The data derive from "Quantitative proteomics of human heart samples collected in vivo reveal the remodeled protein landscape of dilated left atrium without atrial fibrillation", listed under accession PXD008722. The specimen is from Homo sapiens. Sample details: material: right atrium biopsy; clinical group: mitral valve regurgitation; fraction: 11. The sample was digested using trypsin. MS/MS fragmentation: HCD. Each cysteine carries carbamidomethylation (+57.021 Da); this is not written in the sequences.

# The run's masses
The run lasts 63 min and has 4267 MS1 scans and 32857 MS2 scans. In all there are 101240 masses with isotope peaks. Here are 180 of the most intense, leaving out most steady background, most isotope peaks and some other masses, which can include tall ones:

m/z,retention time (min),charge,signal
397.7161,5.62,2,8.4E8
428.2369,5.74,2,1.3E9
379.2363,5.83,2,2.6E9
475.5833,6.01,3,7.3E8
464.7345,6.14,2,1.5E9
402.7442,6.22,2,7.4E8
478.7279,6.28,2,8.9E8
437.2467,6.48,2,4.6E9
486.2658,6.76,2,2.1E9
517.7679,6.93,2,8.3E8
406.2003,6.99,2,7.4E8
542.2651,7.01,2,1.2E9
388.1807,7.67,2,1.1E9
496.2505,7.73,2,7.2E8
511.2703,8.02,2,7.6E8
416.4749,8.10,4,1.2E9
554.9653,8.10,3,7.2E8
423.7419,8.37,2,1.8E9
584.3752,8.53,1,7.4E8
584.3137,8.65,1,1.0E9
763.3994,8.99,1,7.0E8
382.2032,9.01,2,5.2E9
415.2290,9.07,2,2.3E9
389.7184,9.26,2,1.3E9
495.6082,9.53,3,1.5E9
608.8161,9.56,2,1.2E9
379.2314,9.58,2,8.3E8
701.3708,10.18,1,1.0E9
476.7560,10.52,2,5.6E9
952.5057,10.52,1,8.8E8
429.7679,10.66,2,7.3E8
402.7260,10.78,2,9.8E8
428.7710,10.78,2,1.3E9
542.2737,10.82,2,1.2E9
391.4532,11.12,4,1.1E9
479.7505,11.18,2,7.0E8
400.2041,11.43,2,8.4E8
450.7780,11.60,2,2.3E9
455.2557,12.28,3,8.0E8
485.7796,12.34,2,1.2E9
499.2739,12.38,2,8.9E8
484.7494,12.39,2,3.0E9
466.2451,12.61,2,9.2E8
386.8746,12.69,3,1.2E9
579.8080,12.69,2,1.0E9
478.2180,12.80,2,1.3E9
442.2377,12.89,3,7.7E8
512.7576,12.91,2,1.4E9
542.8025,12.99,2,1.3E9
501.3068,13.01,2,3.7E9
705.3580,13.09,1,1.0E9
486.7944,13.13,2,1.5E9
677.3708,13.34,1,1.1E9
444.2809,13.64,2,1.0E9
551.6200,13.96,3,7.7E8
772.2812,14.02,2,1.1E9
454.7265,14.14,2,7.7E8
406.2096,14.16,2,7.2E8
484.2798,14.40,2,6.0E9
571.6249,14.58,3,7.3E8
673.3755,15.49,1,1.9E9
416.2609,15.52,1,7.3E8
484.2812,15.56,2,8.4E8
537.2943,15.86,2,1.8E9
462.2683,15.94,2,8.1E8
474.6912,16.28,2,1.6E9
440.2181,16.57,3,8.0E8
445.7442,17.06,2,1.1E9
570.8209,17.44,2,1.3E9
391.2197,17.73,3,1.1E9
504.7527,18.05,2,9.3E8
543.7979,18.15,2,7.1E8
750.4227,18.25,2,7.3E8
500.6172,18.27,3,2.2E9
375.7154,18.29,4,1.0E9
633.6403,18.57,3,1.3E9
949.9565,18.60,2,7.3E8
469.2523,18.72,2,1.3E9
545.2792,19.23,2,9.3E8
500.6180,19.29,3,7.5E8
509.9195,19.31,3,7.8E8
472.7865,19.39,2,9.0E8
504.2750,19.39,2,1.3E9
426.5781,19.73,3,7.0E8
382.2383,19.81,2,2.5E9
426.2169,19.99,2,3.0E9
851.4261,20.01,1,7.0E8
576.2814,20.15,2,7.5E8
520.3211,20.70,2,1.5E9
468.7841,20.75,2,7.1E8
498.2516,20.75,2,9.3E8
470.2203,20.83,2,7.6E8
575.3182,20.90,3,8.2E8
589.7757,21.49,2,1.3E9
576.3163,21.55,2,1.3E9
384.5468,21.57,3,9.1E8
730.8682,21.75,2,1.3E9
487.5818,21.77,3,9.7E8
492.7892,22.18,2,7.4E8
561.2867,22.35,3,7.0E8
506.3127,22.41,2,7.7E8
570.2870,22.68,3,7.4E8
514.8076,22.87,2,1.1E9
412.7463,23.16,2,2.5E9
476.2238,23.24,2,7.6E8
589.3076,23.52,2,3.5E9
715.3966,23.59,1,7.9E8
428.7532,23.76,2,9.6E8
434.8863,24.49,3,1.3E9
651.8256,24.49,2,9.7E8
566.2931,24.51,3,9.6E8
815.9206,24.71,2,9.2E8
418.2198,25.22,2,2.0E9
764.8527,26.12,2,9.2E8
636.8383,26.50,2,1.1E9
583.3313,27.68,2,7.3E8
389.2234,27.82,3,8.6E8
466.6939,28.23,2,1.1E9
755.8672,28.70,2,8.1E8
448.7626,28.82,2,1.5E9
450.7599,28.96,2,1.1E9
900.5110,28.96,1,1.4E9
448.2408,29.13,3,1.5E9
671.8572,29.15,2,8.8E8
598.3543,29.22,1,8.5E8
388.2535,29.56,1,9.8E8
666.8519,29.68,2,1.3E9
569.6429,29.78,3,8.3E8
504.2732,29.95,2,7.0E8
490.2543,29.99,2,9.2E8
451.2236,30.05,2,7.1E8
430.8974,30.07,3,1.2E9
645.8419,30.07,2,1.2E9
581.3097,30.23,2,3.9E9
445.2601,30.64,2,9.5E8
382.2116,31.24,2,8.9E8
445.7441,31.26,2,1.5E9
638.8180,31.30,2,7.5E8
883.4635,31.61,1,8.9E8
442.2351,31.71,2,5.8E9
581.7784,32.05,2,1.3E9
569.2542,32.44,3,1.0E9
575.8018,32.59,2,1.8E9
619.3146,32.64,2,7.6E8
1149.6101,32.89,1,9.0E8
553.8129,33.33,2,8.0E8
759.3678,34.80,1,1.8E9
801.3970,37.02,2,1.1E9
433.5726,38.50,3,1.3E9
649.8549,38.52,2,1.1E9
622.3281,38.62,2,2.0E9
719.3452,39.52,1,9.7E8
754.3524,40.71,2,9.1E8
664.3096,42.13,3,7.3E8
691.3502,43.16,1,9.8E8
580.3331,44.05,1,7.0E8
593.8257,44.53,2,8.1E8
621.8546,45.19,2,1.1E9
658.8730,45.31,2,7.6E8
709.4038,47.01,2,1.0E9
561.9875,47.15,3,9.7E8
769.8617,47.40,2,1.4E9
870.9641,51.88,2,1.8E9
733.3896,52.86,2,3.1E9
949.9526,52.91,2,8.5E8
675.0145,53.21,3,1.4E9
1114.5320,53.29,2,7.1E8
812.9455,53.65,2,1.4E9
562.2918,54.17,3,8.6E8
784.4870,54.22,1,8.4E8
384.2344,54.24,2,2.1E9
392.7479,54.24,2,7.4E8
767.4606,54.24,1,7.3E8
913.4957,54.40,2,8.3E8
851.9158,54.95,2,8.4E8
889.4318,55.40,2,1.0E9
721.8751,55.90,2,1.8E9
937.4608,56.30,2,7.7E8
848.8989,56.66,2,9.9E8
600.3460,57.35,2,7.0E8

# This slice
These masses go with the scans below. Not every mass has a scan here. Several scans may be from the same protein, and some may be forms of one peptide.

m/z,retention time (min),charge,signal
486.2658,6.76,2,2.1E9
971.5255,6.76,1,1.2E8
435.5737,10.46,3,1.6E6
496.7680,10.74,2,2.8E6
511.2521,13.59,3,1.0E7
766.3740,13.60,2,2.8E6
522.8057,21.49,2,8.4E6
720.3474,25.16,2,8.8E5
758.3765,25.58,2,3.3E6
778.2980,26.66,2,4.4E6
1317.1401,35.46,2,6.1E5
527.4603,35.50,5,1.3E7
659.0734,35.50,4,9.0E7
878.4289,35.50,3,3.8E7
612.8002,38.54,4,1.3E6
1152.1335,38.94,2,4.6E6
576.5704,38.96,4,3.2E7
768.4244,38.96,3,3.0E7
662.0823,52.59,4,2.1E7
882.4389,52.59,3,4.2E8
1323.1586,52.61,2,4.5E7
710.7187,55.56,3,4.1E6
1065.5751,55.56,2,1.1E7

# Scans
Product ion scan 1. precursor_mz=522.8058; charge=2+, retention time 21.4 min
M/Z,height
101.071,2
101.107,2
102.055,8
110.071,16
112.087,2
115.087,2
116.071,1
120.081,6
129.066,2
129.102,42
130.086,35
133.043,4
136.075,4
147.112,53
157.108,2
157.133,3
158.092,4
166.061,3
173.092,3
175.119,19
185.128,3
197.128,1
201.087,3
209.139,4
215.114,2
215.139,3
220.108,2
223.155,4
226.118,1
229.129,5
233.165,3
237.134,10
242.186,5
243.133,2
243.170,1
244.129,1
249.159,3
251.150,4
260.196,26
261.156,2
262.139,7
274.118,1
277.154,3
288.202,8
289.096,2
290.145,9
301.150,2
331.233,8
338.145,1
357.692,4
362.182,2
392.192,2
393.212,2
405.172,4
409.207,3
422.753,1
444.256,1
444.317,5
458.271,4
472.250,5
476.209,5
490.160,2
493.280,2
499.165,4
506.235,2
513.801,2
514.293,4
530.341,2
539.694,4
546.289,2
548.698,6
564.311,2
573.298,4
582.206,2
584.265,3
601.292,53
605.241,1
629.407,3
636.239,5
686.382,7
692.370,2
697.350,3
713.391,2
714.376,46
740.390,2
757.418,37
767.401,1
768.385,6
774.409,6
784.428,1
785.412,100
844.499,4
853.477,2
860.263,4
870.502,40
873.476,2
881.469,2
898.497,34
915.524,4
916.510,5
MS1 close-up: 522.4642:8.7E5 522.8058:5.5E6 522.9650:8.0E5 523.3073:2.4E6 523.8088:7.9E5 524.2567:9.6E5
Annotation:
147.11	y1
260.20	y2
331.23	y3
444.32	y4
472.25	b4
601.29	b5
301.15	b5(2+)
714.38	b6
357.69	b6(2+)
785.41	b7
393.21	b7(2+)
898.50	b8
129.10	y1-18
130.09	y1-17
242.19	y2-18
243.17	y2-17
584.27	b5-17
697.35	b6-17
767.40	b7-18
768.39	b7-17
881.47	b8-17
444.26	a4
573.30	a5
686.38	a6
757.42	a7
870.50	a8
513.80	prec-18(2+)
514.29	prec-17(2+)
157.13	LA-28 internal
185.13	LA internal
215.14	EL-28 internal
243.13	EL internal
101.11	Imm-K
102.06	Imm-E
112.09	Imm-R-17
Sequences that fit:
  RESVELALK | 0.99
Source protein: 17S U2 SnRNP complex component HTATSF1 (HTATSF1, O43719)

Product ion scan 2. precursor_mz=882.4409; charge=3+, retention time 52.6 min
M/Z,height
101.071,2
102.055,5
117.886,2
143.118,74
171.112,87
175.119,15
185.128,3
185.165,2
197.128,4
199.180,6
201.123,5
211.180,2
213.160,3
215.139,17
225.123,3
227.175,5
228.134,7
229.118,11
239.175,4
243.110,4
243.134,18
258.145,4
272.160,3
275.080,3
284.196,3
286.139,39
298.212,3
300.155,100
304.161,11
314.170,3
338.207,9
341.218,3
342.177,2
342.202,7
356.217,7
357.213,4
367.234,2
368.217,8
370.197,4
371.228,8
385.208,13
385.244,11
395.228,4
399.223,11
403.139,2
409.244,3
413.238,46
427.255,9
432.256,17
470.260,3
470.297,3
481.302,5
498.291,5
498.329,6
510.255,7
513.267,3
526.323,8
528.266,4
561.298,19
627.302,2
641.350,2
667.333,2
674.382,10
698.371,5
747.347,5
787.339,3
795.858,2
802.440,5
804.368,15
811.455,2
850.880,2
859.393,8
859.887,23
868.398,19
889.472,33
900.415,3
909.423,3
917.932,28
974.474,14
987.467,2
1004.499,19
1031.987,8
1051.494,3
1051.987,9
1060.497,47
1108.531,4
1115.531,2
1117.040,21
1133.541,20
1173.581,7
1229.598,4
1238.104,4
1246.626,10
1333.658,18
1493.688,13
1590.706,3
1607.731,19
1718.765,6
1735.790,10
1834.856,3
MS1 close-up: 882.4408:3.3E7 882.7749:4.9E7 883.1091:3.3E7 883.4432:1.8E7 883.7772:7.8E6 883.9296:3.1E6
Annotation:
175.12	y1
304.16	y2
432.26	y3
561.30	y4
674.38	y5
802.44	y6
889.47	y7
1004.50	y8
1133.54	y9
1246.63	y10
1333.66	y11
667.33	y11(2+)
1493.69	y12
747.35	y12(2+)
1607.73	y13
804.37	y13(2+)
1735.79	y14
868.40	y14(2+)
1834.86	y15
917.93	y15(2+)
974.47	y16(2+)
1031.99	y17(2+)
1060.50	y18(2+)
1117.04	y19(2+)
1173.58	y20(2+)
1238.10	y21(2+)
171.11	b2
300.16	b3
413.24	b4
526.32	b5
698.37	b7
811.46	b8
987.47	y8-17
1115.53	y9-18
1229.60	y10-17
1590.71	y13-17
795.86	y13-17(2+)
1718.77	y14-17
859.39	y14-18(2+)
859.89	y14-17(2+)
909.42	y15-17(2+)
1051.49	y18-18(2+)
1051.99	y18-17(2+)
1108.53	y19-17(2+)
395.23	b4-18
143.12	a2
272.16	a3
385.24	a4
498.33	a5
185.17	IV-28 internal
199.18	LL-28 internal
201.12	SL internal
213.16	IV internal
215.14	EL-28 internal
225.12	EL-18 internal
227.18	LL internal
228.13	VQ internal
229.12	VE internal
243.11	QN internal
243.13	EL internal
258.15	EK internal
275.08	NC internal
284.20	LLG internal
286.14	LGD internal
338.21	ELL-18 internal
341.22	IVQ internal
342.18	VQN internal
342.20	VEL internal
356.22	ELL internal
371.23	IEK internal
385.21	GDIV internal
399.22	LLGD internal
403.14	QNC internal
101.07	Imm-Q
102.06	Imm-E
Sequences that fit:
  AVELLGDIVQNCSLEDSQIEKER | 0.99
Source protein: Cytochrome b-c1 complex subunit 1, mitochondrial (UQCRC1, P31930)

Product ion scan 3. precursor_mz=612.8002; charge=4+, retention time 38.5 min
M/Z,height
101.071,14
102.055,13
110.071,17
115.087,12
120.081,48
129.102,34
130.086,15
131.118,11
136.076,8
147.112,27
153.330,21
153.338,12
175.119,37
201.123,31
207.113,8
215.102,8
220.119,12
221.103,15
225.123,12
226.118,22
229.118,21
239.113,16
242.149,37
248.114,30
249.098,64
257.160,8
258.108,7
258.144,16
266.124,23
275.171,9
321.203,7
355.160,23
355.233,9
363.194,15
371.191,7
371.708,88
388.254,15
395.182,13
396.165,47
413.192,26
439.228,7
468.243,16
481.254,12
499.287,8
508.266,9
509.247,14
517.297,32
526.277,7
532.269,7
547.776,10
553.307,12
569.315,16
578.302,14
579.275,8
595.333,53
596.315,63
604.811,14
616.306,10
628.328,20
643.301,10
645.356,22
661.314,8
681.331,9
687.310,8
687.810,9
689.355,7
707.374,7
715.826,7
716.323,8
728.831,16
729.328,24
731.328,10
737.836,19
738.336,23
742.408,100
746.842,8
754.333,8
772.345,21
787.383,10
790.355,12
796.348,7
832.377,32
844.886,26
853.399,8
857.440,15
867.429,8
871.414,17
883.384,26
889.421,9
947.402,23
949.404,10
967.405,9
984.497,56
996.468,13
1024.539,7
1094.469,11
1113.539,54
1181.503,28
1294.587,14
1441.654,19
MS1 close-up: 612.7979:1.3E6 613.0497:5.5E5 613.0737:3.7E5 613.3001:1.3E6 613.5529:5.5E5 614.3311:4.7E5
Annotation:
147.11	y1
275.17	y2
388.25	y3
517.30	y4
645.36	y5
742.41	y6
371.71	y6(2+)
857.44	y7
266.12	b2
413.19	b3
526.28	b4
746.84	b13(2+)
129.10	y1-18
130.09	y1-17
257.16	y2-18
258.14	y2-17
499.29	y4-18
628.33	y5-17
363.19	y6-17(2+)
248.11	b2-18
249.10	b2-17
395.18	b3-18
396.17	b3-17
508.27	b4-18
509.25	b4-17
687.31	b12-18(2+)
687.81	b12-17(2+)
737.84	b13-18(2+)
738.34	b13-17(2+)
844.89	b15-18(2+)
101.07	a1
201.12	IS internal
215.10	VD internal
226.12	PQ internal
242.15	LQ internal
258.11	QE internal
355.16	PQE internal
371.19	QEL internal
468.24	PQEL internal
102.06	Imm-E
110.07	Imm-H
120.08	Imm-F
Sequences that fit:
  QHFISFDTDRSGTVDPQELQK | 0.99
Source protein: Sorcin (SRI, P30626)

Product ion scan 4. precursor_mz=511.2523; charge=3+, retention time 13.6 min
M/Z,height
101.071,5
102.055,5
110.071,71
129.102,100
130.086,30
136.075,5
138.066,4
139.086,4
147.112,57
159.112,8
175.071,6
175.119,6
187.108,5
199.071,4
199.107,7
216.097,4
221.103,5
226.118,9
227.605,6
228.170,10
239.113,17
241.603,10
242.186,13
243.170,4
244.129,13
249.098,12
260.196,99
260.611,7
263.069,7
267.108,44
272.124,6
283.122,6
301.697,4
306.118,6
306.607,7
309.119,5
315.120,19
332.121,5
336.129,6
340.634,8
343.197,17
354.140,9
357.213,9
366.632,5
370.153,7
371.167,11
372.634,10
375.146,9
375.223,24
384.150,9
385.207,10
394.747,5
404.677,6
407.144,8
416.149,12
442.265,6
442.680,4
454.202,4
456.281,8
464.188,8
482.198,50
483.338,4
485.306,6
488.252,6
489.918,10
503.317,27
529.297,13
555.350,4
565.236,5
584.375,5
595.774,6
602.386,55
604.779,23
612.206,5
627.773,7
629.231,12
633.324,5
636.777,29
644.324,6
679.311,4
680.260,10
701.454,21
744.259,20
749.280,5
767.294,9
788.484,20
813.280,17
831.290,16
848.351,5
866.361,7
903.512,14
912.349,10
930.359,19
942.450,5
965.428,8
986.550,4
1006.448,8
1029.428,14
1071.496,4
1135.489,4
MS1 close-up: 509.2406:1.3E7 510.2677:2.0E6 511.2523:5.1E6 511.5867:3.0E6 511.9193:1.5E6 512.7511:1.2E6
Annotation:
147.11	y1
260.20	y2
375.22	y3
503.32	y4
602.39	y5
301.70	y5(2+)
701.45	y6
788.48	y7
394.75	y7(2+)
903.51	y8
633.32	y11(2+)
267.11	b2
354.14	b3
482.20	b4
241.60	b4(2+)
629.23	b5
315.12	b5(2+)
744.26	b6
372.63	b6(2+)
831.29	b7
416.15	b7(2+)
930.36	b8
1029.43	b9
636.78	b11(2+)
129.10	y1-18
130.09	y1-17
242.19	y2-18
243.17	y2-17
357.21	y3-18
485.31	y4-18
584.38	y5-18
986.55	y9-64
249.10	b2-18
336.13	b3-18
464.19	b4-18
565.24	b5-64
612.21	b5-17
306.12	b5-18(2+)
306.61	b5-17(2+)
680.26	b6-64
767.29	b7-64
813.28	b7-18
407.14	b7-18(2+)
866.36	b8-64
912.35	b8-18
965.43	b9-64
627.77	b11-18(2+)
239.11	a2
454.20	a4
489.92	prec-64(3+)
159.11	SV-28 internal
187.11	SV internal
216.10	SQ internal
228.17	VK internal
244.13	KD internal
263.07	M[Oxidation]D internal
343.20	VKD internal
442.27	VVKD internal
456.28	VKDL internal
101.07	Imm-Q
102.06	Imm-E
110.07	Imm-H
Sequences that fit:
  HESQM[Oxidation]DSVVKDLK | 0.99
Source protein: Receptor expression-enhancing protein 5 (REEP5, Q00765)

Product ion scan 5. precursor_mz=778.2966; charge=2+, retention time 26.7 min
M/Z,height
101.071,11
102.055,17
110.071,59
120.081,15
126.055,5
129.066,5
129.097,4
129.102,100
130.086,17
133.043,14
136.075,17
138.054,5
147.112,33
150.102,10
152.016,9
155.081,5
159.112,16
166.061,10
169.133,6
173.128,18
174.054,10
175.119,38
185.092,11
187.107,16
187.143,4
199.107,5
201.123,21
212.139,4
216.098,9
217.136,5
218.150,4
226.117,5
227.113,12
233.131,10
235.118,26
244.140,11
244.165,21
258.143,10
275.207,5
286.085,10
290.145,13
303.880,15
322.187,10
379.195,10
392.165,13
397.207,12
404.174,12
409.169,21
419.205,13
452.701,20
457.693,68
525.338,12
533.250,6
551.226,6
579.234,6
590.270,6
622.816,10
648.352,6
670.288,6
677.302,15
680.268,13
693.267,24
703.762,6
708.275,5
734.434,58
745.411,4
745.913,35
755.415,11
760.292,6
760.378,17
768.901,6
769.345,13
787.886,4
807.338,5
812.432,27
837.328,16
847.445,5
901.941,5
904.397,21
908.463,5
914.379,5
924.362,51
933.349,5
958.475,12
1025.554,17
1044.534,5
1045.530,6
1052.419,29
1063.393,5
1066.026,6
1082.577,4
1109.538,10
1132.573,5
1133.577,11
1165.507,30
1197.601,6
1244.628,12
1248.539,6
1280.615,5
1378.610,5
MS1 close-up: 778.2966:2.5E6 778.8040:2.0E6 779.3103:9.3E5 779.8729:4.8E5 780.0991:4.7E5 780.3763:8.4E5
Annotation: no assignments
Sequences that fit: no reliable match

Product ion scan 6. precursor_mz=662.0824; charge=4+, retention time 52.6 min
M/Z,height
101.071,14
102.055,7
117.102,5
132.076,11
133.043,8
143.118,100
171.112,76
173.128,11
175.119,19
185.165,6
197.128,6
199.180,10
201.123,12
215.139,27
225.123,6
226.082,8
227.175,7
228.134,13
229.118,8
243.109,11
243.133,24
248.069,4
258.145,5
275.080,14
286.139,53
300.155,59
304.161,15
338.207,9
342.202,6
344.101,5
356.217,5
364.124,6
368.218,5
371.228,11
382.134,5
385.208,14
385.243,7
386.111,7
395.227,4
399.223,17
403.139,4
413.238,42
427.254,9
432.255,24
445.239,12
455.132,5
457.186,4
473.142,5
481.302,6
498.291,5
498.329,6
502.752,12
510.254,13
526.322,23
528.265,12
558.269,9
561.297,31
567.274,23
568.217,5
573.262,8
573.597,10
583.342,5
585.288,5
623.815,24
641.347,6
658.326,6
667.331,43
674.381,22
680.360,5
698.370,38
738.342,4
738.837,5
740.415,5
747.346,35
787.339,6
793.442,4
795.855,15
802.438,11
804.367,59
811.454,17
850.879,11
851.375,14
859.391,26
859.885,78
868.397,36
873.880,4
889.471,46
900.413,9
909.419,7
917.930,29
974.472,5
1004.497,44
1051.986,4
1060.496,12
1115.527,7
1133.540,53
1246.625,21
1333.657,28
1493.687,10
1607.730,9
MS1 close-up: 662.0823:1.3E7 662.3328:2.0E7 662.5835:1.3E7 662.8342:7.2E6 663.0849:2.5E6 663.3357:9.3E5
Same neutral mass as scan 2, in a different charge state and at about the same time. The peaks in common include scan 2's y12, y12(2+), y13, y13(2+), y14(2+), y15(2+), y16(2+) and y18(2+).
Annotation:
175.12	y1
304.16	y2
432.26	y3
561.30	y4
674.38	y5
802.44	y6
889.47	y7
445.24	y7(2+)
1004.50	y8
502.75	y8(2+)
1133.54	y9
567.27	y9(2+)
1246.63	y10
623.82	y10(2+)
1333.66	y11
667.33	y11(2+)
1493.69	y12
747.35	y12(2+)
1607.73	y13
804.37	y13(2+)
868.40	y14(2+)
917.93	y15(2+)
974.47	y16(2+)
1060.50	y18(2+)
171.11	b2
300.16	b3
413.24	b4
526.32	b5
583.34	b6
698.37	b7
811.45	b8
1115.53	y9-18
558.27	y9-18(2+)
658.33	y11-18(2+)
738.34	y12-18(2+)
738.84	y12-17(2+)
795.86	y13-17(2+)
859.39	y14-18(2+)
859.89	y14-17(2+)
909.42	y15-17(2+)
1051.99	y18-17(2+)
395.23	b4-18
680.36	b7-18
793.44	b8-18
143.12	a2
385.24	a4
498.33	a5
173.13	SL-28 internal
199.18	LL-28 internal
201.12	SL internal
215.14	EL-28 internal
225.12	EL-18 internal
227.18	LL internal
228.13	VQ internal
229.12	VE internal
243.11	QN internal
243.13	EL internal
248.07	CS internal
258.15	EK internal
275.08	NC internal
286.14	LGD internal
338.21	ELL-18 internal
342.20	VEL internal
356.22	ELL internal
371.23	IEK internal
385.21	GDIV internal
399.22	LLGD internal
403.14	QNC internal
101.07	Imm-Q
102.06	Imm-E
133.04	Imm-C(cam)
Sequences that fit:
  AVELLGDIVQNCSLEDSQIEKER | 0.99
Source protein: Cytochrome b-c1 complex subunit 1, mitochondrial (UQCRC1, P31930)

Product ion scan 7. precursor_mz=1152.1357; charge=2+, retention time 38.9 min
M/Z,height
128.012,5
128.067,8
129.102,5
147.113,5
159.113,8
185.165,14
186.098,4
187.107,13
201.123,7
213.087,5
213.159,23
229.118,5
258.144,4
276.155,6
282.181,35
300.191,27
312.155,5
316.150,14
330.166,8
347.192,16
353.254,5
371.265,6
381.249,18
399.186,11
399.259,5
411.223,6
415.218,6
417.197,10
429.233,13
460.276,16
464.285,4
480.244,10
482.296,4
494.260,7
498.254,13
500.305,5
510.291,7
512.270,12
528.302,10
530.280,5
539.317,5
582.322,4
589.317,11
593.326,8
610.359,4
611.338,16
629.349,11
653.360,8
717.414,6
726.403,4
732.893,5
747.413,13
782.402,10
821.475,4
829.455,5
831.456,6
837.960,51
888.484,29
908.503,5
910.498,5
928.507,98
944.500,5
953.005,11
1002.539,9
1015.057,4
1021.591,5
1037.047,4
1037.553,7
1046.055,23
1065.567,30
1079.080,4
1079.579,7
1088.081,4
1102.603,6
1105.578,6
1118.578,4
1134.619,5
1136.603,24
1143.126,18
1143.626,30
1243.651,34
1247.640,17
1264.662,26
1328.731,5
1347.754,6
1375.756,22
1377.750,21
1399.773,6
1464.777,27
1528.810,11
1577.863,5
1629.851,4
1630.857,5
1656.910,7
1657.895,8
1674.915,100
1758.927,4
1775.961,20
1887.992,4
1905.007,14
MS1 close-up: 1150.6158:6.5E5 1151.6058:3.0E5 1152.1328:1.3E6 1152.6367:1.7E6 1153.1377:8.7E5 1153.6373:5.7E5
Annotation:
147.11	y1
276.16	y2
347.19	y3
460.28	y4
589.32	y5
717.41	y6
831.46	y7
928.51	y8
1065.57	y9
1136.60	y10
1264.66	y11
1377.75	y12
1464.78	y13
732.89	y13(2+)
1577.86	y14
1674.92	y15
837.96	y15(2+)
1775.96	y16
888.48	y16(2+)
1905.01	y17
953.01	y17(2+)
1002.54	y18(2+)
1046.06	y19(2+)
1102.60	y20(2+)
213.16	b2
300.19	b3
399.26	b4
528.30	b5
629.35	b6
726.40	b7
1375.76	b13
1079.08	b20(2+)
129.10	y1-18
258.14	y2-18
330.17	y3-17
910.50	y8-18
1247.64	y11-17
1656.91	y15-18
1657.90	y15-17
829.46	y15-17(2+)
1758.93	y16-17
1887.99	y17-17
944.50	y17-17(2+)
1037.05	y19-18(2+)
282.18	b3-18
381.25	b4-18
510.29	b5-18
611.34	b6-18
821.48	b8-18
908.50	b9-18
1021.59	b10-18
185.17	a2
371.27	a4
500.31	a5
1347.75	a13
1143.13	prec-18(2+)
1143.63	prec-17(2+)
159.11	SV-28 internal
187.11	SV internal
201.12	LS internal
229.12	VE internal
316.15	SVE internal
417.20	SVET internal
429.23	LSVE internal
539.32	PLSIQ internal
582.32	PNKEL internal
610.36	PLSIQA internal
653.36	PNKELA internal
1037.55	y19-18(2+) M+1
1079.58	b20(2+) M+1
Sequences that fit:
  VLSVETPLSIQAHPNKELAEK | 0.99
Source protein: Mannose-6-phosphate isomerase (MPI, P34949)

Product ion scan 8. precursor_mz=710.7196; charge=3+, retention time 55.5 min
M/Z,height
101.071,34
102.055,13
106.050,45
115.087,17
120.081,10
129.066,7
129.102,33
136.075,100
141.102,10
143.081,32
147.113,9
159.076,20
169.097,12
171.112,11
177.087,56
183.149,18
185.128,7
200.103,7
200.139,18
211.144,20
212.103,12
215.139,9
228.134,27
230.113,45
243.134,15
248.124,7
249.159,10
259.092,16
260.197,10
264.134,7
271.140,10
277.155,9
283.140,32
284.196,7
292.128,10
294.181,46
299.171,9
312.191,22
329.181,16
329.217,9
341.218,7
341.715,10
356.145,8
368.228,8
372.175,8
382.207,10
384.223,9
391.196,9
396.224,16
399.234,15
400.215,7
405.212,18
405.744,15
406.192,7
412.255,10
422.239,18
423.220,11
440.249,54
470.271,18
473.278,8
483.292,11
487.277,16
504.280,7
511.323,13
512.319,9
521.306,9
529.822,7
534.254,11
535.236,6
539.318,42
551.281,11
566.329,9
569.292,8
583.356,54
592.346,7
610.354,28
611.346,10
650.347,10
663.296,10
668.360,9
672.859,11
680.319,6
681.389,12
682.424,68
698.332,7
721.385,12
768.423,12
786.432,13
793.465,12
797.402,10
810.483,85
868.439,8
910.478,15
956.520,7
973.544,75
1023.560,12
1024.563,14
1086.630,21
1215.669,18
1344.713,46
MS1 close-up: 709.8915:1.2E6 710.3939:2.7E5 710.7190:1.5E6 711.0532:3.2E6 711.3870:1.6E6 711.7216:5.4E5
Annotation:
106.05	y1
177.09	y2
248.12	y3
786.43	y8
200.14	b2
399.23	b4
470.27	b5
583.36	b6
682.42	b7
341.72	b7(2+)
810.48	b8
405.74	b8(2+)
973.54	b9
487.28	b9(2+)
1086.63	b10
1215.67	b11
1344.71	b12
672.86	b12(2+)
721.39	b13(2+)
159.08	y2-18
230.11	y3-18
329.18	y4-18
768.42	y8-18
382.21	b4-17
566.33	b6-17
956.52	b9-17
115.09	AA-28 internal
143.08	AA internal
171.11	VA internal
183.15	PL-28 internal
185.13	AL internal
200.10	AQ internal
211.14	PL internal
215.14	LT internal
228.13	VQ internal
243.13	LE internal
249.16	YL-28 internal
259.09	EE internal
264.13	QY-28 internal
271.14	AQA internal
277.16	YL internal
284.20	ALV internal
292.13	QY internal
294.18	PLT-18 internal
299.17	QVA internal
312.19	PLT internal
341.22	LVQ internal
356.15	EEP internal
372.18	LEE internal
384.22	AQAL internal
391.20	VQY internal
405.21	QYL internal
412.26	QALV internal
440.25	PLTQ internal
504.28	LVQY internal
534.25	QYLE internal
535.24	YLEE internal
539.32	PLTQV internal
610.35	PLTQVA internal
101.07	Imm-Q
102.06	Imm-E
136.08	Imm-Y
Sequences that fit:
  AKAQALVQYLEEPLTQVAAS | 0.99
Source protein: Ragulator complex protein LAMTOR2 (LAMTOR2, Q9Y2Q5)

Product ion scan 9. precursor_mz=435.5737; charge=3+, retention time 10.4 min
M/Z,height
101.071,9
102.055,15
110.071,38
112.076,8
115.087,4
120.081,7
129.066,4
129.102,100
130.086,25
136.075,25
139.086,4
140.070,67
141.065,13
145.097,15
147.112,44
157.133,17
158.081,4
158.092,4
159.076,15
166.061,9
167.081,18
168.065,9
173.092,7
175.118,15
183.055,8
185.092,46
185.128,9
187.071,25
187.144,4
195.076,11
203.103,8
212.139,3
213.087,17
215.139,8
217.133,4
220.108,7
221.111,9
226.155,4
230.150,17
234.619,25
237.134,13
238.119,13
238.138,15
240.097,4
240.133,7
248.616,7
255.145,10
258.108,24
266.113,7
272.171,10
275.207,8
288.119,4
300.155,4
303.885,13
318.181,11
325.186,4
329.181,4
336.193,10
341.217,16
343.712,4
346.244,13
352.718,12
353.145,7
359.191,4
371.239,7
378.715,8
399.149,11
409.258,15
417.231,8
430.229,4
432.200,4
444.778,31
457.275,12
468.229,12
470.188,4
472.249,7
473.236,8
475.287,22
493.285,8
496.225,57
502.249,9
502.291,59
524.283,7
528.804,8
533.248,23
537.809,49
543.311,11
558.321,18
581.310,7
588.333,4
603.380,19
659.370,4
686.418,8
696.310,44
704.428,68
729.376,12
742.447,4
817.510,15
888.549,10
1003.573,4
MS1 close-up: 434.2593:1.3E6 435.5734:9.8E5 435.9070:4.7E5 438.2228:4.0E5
Annotation:
147.11	y1
275.21	y2
346.24	y3
475.29	y4
603.38	y5
704.43	y6
352.72	y6(2+)
817.51	y7
409.26	y7(2+)
888.55	y8
444.78	y8(2+)
1003.57	y9
502.29	y9(2+)
537.81	y10(2+)
588.33	y11(2+)
129.10	y1-18
130.09	y1-17
457.28	y4-18
686.42	y6-18
343.71	y6-18(2+)
493.29	y9-18(2+)
528.80	y10-18(2+)
213.09	b2-18
399.15	b4-18
470.19	b5-18
102.06	a1
203.10	a2
258.11	ADA internal
288.12	TAD internal
300.16	DAI internal
329.18	KEA internal
359.19	TKE internal
430.23	TKEA internal
Sequences that fit:
  ETADAITKEAKK | 0.99
Source protein: Receptor expression-enhancing protein 5 (REEP5, Q00765)
Probably mixed in: DRSHIYTCPR, charge 3, m/z 435.54; its peaks: y1 175.12, y2 272.17, y3 432.20, b4 496.23, y4 533.25, y5 696.31

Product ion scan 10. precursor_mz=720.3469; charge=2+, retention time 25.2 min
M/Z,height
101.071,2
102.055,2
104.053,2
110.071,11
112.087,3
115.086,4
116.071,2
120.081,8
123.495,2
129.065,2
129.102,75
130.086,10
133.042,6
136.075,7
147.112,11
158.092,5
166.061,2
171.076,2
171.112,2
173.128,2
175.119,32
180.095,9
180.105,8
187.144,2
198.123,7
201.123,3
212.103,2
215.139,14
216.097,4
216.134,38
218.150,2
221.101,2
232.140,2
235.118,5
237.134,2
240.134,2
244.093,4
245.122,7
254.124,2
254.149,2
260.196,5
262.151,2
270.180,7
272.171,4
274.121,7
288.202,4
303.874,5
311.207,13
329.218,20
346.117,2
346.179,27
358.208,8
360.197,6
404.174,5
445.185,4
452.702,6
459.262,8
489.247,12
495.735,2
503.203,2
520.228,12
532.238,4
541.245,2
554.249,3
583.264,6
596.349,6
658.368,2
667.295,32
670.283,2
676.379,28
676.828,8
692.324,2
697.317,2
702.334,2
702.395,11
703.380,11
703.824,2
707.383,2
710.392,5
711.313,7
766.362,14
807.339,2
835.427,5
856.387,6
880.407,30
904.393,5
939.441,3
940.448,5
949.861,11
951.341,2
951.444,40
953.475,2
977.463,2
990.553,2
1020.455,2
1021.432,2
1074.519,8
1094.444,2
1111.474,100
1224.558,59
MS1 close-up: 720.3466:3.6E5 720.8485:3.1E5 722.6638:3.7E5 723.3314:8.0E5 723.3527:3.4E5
Annotation:
175.12	y1
232.14	y2
360.20	y4
520.23	y5
667.30	y6
766.36	y7
880.41	y8
951.44	y9
1111.47	y10
1224.56	y11
676.83	y12(2+)
216.13	b2
329.22	b3
489.25	b4
158.09	y1-17
503.20	y5-17
1094.44	y10-17
198.12	b2-18
311.21	b3-18
532.24	b9-17(2+)
101.07	GA-28 internal
129.07	GA internal
274.12	IC internal
346.12	CAN internal
445.19	CANV internal
112.09	Imm-R-17
120.08	Imm-F
133.04	Imm-C(cam)
Sequences that fit:
  SKICANVFCGAGR | 0.99
Source protein: Follistatin-related protein 1 (FSTL1, Q12841)

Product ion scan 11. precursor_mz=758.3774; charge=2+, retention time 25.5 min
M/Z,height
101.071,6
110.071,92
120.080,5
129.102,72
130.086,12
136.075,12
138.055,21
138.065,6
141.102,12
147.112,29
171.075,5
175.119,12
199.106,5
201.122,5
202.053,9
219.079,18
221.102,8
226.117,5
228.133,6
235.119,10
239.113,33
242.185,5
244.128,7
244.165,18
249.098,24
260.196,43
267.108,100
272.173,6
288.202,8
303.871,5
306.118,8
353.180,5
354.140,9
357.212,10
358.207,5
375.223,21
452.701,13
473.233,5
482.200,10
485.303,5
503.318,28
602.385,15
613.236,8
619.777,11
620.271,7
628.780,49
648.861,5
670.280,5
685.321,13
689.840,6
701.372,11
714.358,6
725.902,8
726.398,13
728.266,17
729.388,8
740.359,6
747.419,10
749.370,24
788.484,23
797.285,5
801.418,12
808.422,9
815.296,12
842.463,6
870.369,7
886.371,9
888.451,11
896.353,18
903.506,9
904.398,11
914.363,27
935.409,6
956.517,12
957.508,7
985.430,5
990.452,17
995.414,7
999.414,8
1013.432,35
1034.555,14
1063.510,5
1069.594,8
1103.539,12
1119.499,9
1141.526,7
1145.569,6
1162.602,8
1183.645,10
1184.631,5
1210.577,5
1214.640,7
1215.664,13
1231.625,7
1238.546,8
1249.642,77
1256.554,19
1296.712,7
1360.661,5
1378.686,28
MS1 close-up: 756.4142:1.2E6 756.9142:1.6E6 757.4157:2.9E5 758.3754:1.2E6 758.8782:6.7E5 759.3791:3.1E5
Against scan 4, the neutral mass is about 15.99 Da lighter. The peaks in common include scan 4's b4, y1, y2, y3, y4, y5, y7 and y8. Shifted by that mass: that scan's b5 to 613.24, b6 to 728.27, b7 to 815.30, b8 to 914.36, b9 to 1013.43.
Annotation:
147.11	y1
260.20	y2
375.22	y3
503.32	y4
602.39	y5
788.48	y7
903.51	y8
1034.56	y9
1162.60	y10
1249.64	y11
1378.69	y12
689.84	y12(2+)
267.11	b2
354.14	b3
482.20	b4
613.24	b5
728.27	b6
815.30	b7
914.36	b8
1013.43	b9
1141.53	b10
1256.55	b11
628.78	b11(2+)
685.32	b12(2+)
129.10	y1-18
130.09	y1-17
242.19	y2-18
357.21	y3-18
485.30	y4-18
1231.63	y11-18
1360.66	y12-18
249.10	b2-18
797.29	b7-18
896.35	b8-18
995.41	b9-18
1238.55	b11-18
619.78	b11-18(2+)
620.27	b11-17(2+)
239.11	a2
886.37	a8
749.37	prec-18(2+)
244.13	KD internal
101.07	Imm-Q
110.07	Imm-H
Sequences that fit:
  HESQMDSVVKDLK | 0.99
Source protein: Receptor expression-enhancing protein 5 (REEP5, Q00765)

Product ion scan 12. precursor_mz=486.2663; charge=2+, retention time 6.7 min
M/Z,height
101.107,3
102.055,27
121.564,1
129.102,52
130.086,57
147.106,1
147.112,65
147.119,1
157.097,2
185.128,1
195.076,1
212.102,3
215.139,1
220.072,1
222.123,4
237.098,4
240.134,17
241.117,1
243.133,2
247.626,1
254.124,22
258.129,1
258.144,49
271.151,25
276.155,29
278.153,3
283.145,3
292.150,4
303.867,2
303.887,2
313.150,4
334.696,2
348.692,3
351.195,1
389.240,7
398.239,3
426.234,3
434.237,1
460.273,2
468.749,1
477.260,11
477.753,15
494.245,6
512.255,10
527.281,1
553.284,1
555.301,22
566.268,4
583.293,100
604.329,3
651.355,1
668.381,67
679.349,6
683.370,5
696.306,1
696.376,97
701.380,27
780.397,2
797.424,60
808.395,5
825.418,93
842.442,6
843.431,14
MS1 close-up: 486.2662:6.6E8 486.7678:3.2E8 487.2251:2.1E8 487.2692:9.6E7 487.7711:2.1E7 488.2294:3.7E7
Annotation:
147.11	y1
276.16	y2
389.24	y3
460.27	y4
604.33	y6
701.38	y7
351.20	y7(2+)
271.15	b2
512.26	b5
583.29	b6
292.15	b6(2+)
696.38	b7
348.69	b7(2+)
825.42	b8
129.10	y1-18
130.09	y1-17
258.14	y2-18
683.37	y7-18
254.12	b2-17
494.25	b5-18
247.63	b5-18(2+)
566.27	b6-17
283.15	b6-18(2+)
679.35	b7-17
808.40	b8-17
555.30	a6
668.38	a7
797.42	a8
477.26	prec-18(2+)
477.75	prec-17(2+)
185.13	AL internal
215.14	LE-28 internal
243.13	LE internal
313.15	PGSA internal
426.23	PGSAL internal
101.11	Imm-K
102.06	Imm-E
Sequences that fit:
  NRPGSALEK | 0.99
Source protein: Cytochrome b-c1 complex subunit 1, mitochondrial (UQCRC1, P31930)

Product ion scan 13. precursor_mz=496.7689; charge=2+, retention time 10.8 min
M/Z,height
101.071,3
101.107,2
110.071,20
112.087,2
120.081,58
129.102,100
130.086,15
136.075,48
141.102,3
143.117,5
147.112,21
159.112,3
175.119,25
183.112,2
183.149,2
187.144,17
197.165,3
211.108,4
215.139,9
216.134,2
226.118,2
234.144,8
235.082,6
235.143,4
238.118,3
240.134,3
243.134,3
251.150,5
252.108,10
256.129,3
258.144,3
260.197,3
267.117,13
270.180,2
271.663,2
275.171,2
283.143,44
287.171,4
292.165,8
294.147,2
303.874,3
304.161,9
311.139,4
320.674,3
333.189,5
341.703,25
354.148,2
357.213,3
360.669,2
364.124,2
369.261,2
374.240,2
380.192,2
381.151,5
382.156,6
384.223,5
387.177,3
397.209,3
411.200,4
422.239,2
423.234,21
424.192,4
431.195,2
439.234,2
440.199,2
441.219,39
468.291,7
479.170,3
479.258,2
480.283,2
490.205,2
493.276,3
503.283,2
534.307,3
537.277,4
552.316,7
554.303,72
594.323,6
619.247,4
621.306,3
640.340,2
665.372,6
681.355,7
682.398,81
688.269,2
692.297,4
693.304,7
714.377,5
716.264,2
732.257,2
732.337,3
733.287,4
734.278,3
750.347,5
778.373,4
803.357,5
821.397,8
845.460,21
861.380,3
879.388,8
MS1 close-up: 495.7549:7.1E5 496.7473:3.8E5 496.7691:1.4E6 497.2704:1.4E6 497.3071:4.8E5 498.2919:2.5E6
Annotation:
175.12	y1
304.16	y2
441.22	y3
554.30	y4
682.40	y5
341.70	y5(2+)
845.46	y6
423.23	y6(2+)
311.14	b2
439.23	b3
552.32	b4
424.19	y3-17
537.28	y4-17
665.37	y5-17
333.19	y5-17(2+)
534.31	b4-18
283.14	a2
251.15	LH internal
292.17	YK internal
380.19	LHE internal
101.11	Imm-K
110.07	Imm-H
112.09	Imm-R-17
120.08	Imm-F
136.08	Imm-Y
Sequences that fit:
  FYKLHER | 0.99
Source protein: Coronin-1A (CORO1A, P31146) (or a close relative)

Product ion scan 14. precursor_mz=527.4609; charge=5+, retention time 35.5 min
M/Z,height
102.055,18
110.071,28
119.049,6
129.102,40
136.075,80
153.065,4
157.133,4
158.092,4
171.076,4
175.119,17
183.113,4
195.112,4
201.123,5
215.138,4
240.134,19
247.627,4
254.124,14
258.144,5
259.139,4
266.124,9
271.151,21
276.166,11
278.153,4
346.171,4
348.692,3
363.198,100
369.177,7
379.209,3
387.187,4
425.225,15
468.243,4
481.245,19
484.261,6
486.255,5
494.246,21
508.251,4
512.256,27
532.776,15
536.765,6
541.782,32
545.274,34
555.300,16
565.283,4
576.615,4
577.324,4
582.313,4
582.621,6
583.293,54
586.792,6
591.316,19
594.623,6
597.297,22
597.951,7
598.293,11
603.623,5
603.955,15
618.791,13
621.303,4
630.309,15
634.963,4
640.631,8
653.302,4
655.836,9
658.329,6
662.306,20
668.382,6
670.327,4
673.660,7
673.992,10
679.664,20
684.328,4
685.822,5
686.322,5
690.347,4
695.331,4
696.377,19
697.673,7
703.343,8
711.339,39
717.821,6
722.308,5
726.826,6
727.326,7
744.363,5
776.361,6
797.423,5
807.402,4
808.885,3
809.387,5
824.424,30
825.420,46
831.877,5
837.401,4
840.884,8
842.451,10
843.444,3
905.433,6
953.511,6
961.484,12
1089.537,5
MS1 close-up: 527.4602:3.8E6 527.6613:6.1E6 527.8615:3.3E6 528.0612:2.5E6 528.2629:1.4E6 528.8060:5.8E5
Compared with scan 12, this peptide measures about 1661.75 Da heavier. Recurring here: that scan's b2, b5, b6, b7, b7(2+) and b8.
Annotation:
175.12	y1
276.17	y2
363.20	y3
597.30	y5
711.34	y6
824.42	y7
961.48	y8
481.25	y8(2+)
1089.54	y10
545.27	y10(2+)
618.79	y11(2+)
662.31	y12(2+)
726.83	y13(2+)
776.36	y14(2+)
840.88	y15(2+)
603.62	y16(3+)
684.33	y18(3+)
271.15	b2
425.23	b4
512.26	b5
583.29	b6
696.38	b7
348.69	b7(2+)
825.42	b8
953.51	b9
541.78	b10(2+)
591.32	b11(2+)
655.84	b12(2+)
905.43	b17(2+)
603.96	b17(3+)
679.66	b19(3+)
703.34	b20(3+)
158.09	y1-17
259.14	y2-17
346.17	y3-17
508.25	y4-18
536.77	y10-17(2+)
586.79	y11-64(2+)
630.31	y12-64(2+)
653.30	y12-18(2+)
717.82	y13-18(2+)
744.36	y14-64(2+)
808.89	y15-64(2+)
831.88	y15-18(2+)
254.12	b2-17
494.25	b5-18
247.63	b5-18(2+)
565.28	b6-18
807.40	b8-18
532.78	b10-18(2+)
582.31	b11-18(2+)
690.35	b13-18(2+)
484.26	a5
555.30	a6
668.38	a7
797.42	a8
240.13	EK-18 internal
258.14	EK internal
266.12	GAH internal
369.18	EKE-18 internal
379.21	GAHL internal
387.19	EKE internal
486.26	EKEV internal
102.06	Imm-E
110.07	Imm-H
136.08	Imm-Y
727.33	y13(2+) M+1
809.39	y15-64(2+) M+1
Sequences that fit:
  NRPGSALEKEVESM[Oxidation]GAHLNAYSTR | 0.99
Source protein: Cytochrome b-c1 complex subunit 1, mitochondrial (UQCRC1, P31930)

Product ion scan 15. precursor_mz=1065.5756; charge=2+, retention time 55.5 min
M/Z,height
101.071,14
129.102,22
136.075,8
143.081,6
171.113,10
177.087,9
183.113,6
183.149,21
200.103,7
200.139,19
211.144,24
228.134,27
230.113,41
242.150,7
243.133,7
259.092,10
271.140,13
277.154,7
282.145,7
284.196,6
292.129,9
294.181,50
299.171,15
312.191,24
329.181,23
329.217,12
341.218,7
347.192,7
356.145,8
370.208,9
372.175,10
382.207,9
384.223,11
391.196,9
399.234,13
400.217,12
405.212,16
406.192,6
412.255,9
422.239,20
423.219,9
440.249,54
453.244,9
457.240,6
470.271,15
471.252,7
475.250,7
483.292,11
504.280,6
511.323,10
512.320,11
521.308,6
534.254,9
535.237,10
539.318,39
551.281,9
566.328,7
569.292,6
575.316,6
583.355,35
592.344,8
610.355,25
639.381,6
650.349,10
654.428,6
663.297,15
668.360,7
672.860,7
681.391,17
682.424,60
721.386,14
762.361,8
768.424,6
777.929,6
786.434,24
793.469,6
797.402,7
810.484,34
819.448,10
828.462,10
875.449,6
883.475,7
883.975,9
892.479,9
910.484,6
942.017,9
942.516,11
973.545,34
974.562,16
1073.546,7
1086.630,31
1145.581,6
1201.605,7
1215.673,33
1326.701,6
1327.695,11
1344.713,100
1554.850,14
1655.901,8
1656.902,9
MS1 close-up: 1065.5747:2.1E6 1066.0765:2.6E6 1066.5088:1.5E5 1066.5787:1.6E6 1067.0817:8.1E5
The same neutral mass as scan 8, at another charge and at about the same time. The peaks in common include that scan's b9, b10, b11, b12, b12(2+), b13(2+), y2 and y8.
Annotation:
177.09	y2
347.19	y4
475.25	y5
786.43	y8
200.14	b2
399.23	b4
470.27	b5
583.36	b6
682.42	b7
810.48	b8
973.55	b9
1086.63	b10
1215.67	b11
1344.71	b12
672.86	b12(2+)
721.39	b13(2+)
1554.85	b14
777.93	b14(2+)
1655.90	b15
892.48	b16(2+)
942.02	b17(2+)
230.11	y3-18
329.18	y4-18
457.24	y5-18
768.42	y8-18
183.11	b2-17
382.21	b4-17
453.24	b5-17
566.33	b6-17
1326.70	b12-18
1327.70	b12-17
819.45	b15-18(2+)
883.48	b16-18(2+)
883.98	b16-17(2+)
654.43	a7
143.08	AA internal
171.11	VA internal
183.15	PL-28 internal
200.10	AQ internal
211.14	PL internal
228.13	VQ internal
242.15	VAA internal
243.13	LE internal
259.09	EE internal
271.14	AQA internal
277.15	YL internal
284.20	ALV internal
292.13	QY internal
294.18	PLT-18 internal
299.17	QVA internal
312.19	PLT internal
341.22	LVQ internal
356.15	EEP internal
370.21	QVAA internal
372.18	LEE internal
384.22	AQAL internal
391.20	VQY internal
400.22	TQVA internal
405.21	QYL internal
412.26	QALV internal
440.25	PLTQ internal
504.28	LVQY internal
534.25	QYLE internal
535.24	YLEE internal
539.32	PLTQV internal
610.36	PLTQVA internal
101.07	Imm-Q
136.08	Imm-Y
942.52	b17(2+) M+1
1656.90	b15 M+1
Sequences that fit:
  AKAQALVQYLEEPLTQVAAS | 0.99
Source protein: Ragulator complex protein LAMTOR2 (LAMTOR2, Q9Y2Q5)

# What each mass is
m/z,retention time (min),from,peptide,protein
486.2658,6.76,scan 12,NRPGSALEK,UQCRC1
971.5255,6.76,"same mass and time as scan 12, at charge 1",NRPGSALEK,UQCRC1
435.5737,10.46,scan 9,ETADAITKEAKK,REEP5
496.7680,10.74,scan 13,FYKLHER,CORO1A (or a close relative)
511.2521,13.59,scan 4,HESQM[Oxidation]DSVVKDLK,REEP5
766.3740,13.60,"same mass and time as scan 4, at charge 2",HESQM[Oxidation]DSVVKDLK,REEP5
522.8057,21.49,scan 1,RESVELALK,HTATSF1
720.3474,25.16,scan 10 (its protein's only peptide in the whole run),SKICANVFCGAGR,FSTL1 (rests on one peptide)
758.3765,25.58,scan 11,HESQMDSVVKDLK,REEP5
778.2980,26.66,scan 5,no label,-
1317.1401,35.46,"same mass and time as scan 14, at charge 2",NRPGSALEKEVESM[Oxidation]GAHLNAYSTR,UQCRC1
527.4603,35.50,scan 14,NRPGSALEKEVESM[Oxidation]GAHLNAYSTR,UQCRC1
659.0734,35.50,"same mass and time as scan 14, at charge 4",NRPGSALEKEVESM[Oxidation]GAHLNAYSTR,UQCRC1
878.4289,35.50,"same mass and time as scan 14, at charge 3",NRPGSALEKEVESM[Oxidation]GAHLNAYSTR,UQCRC1
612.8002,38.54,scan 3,QHFISFDTDRSGTVDPQELQK,SRI
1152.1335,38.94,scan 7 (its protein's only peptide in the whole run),VLSVETPLSIQAHPNKELAEK,MPI (rests on one peptide)
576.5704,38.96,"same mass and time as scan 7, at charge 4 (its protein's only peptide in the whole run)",VLSVETPLSIQAHPNKELAEK,MPI (rests on one peptide)
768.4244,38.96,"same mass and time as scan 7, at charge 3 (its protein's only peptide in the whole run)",VLSVETPLSIQAHPNKELAEK,MPI (rests on one peptide)
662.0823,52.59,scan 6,AVELLGDIVQNCSLEDSQIEKER,UQCRC1
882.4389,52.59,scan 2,AVELLGDIVQNCSLEDSQIEKER,UQCRC1
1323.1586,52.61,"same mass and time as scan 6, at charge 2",AVELLGDIVQNCSLEDSQIEKER,UQCRC1
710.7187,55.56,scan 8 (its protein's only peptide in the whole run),AKAQALVQYLEEPLTQVAAS,LAMTOR2 (rests on one peptide)
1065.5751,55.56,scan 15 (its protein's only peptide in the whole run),AKAQALVQYLEEPLTQVAAS,LAMTOR2 (rests on one peptide)

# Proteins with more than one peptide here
- Scans 2, 6, 12 and 14: 3 peptides of Cytochrome b-c1 complex subunit 1, mitochondrial (UQCRC1, P31930). These scans cover residues 103-126 and 143-165 of its 480 residues.
- Scans 4, 9 and 11: 2 peptides of Receptor expression-enhancing protein 5 (REEP5, Q00765). These scans cover residues 148-160 and 165-176 of its 189 residues.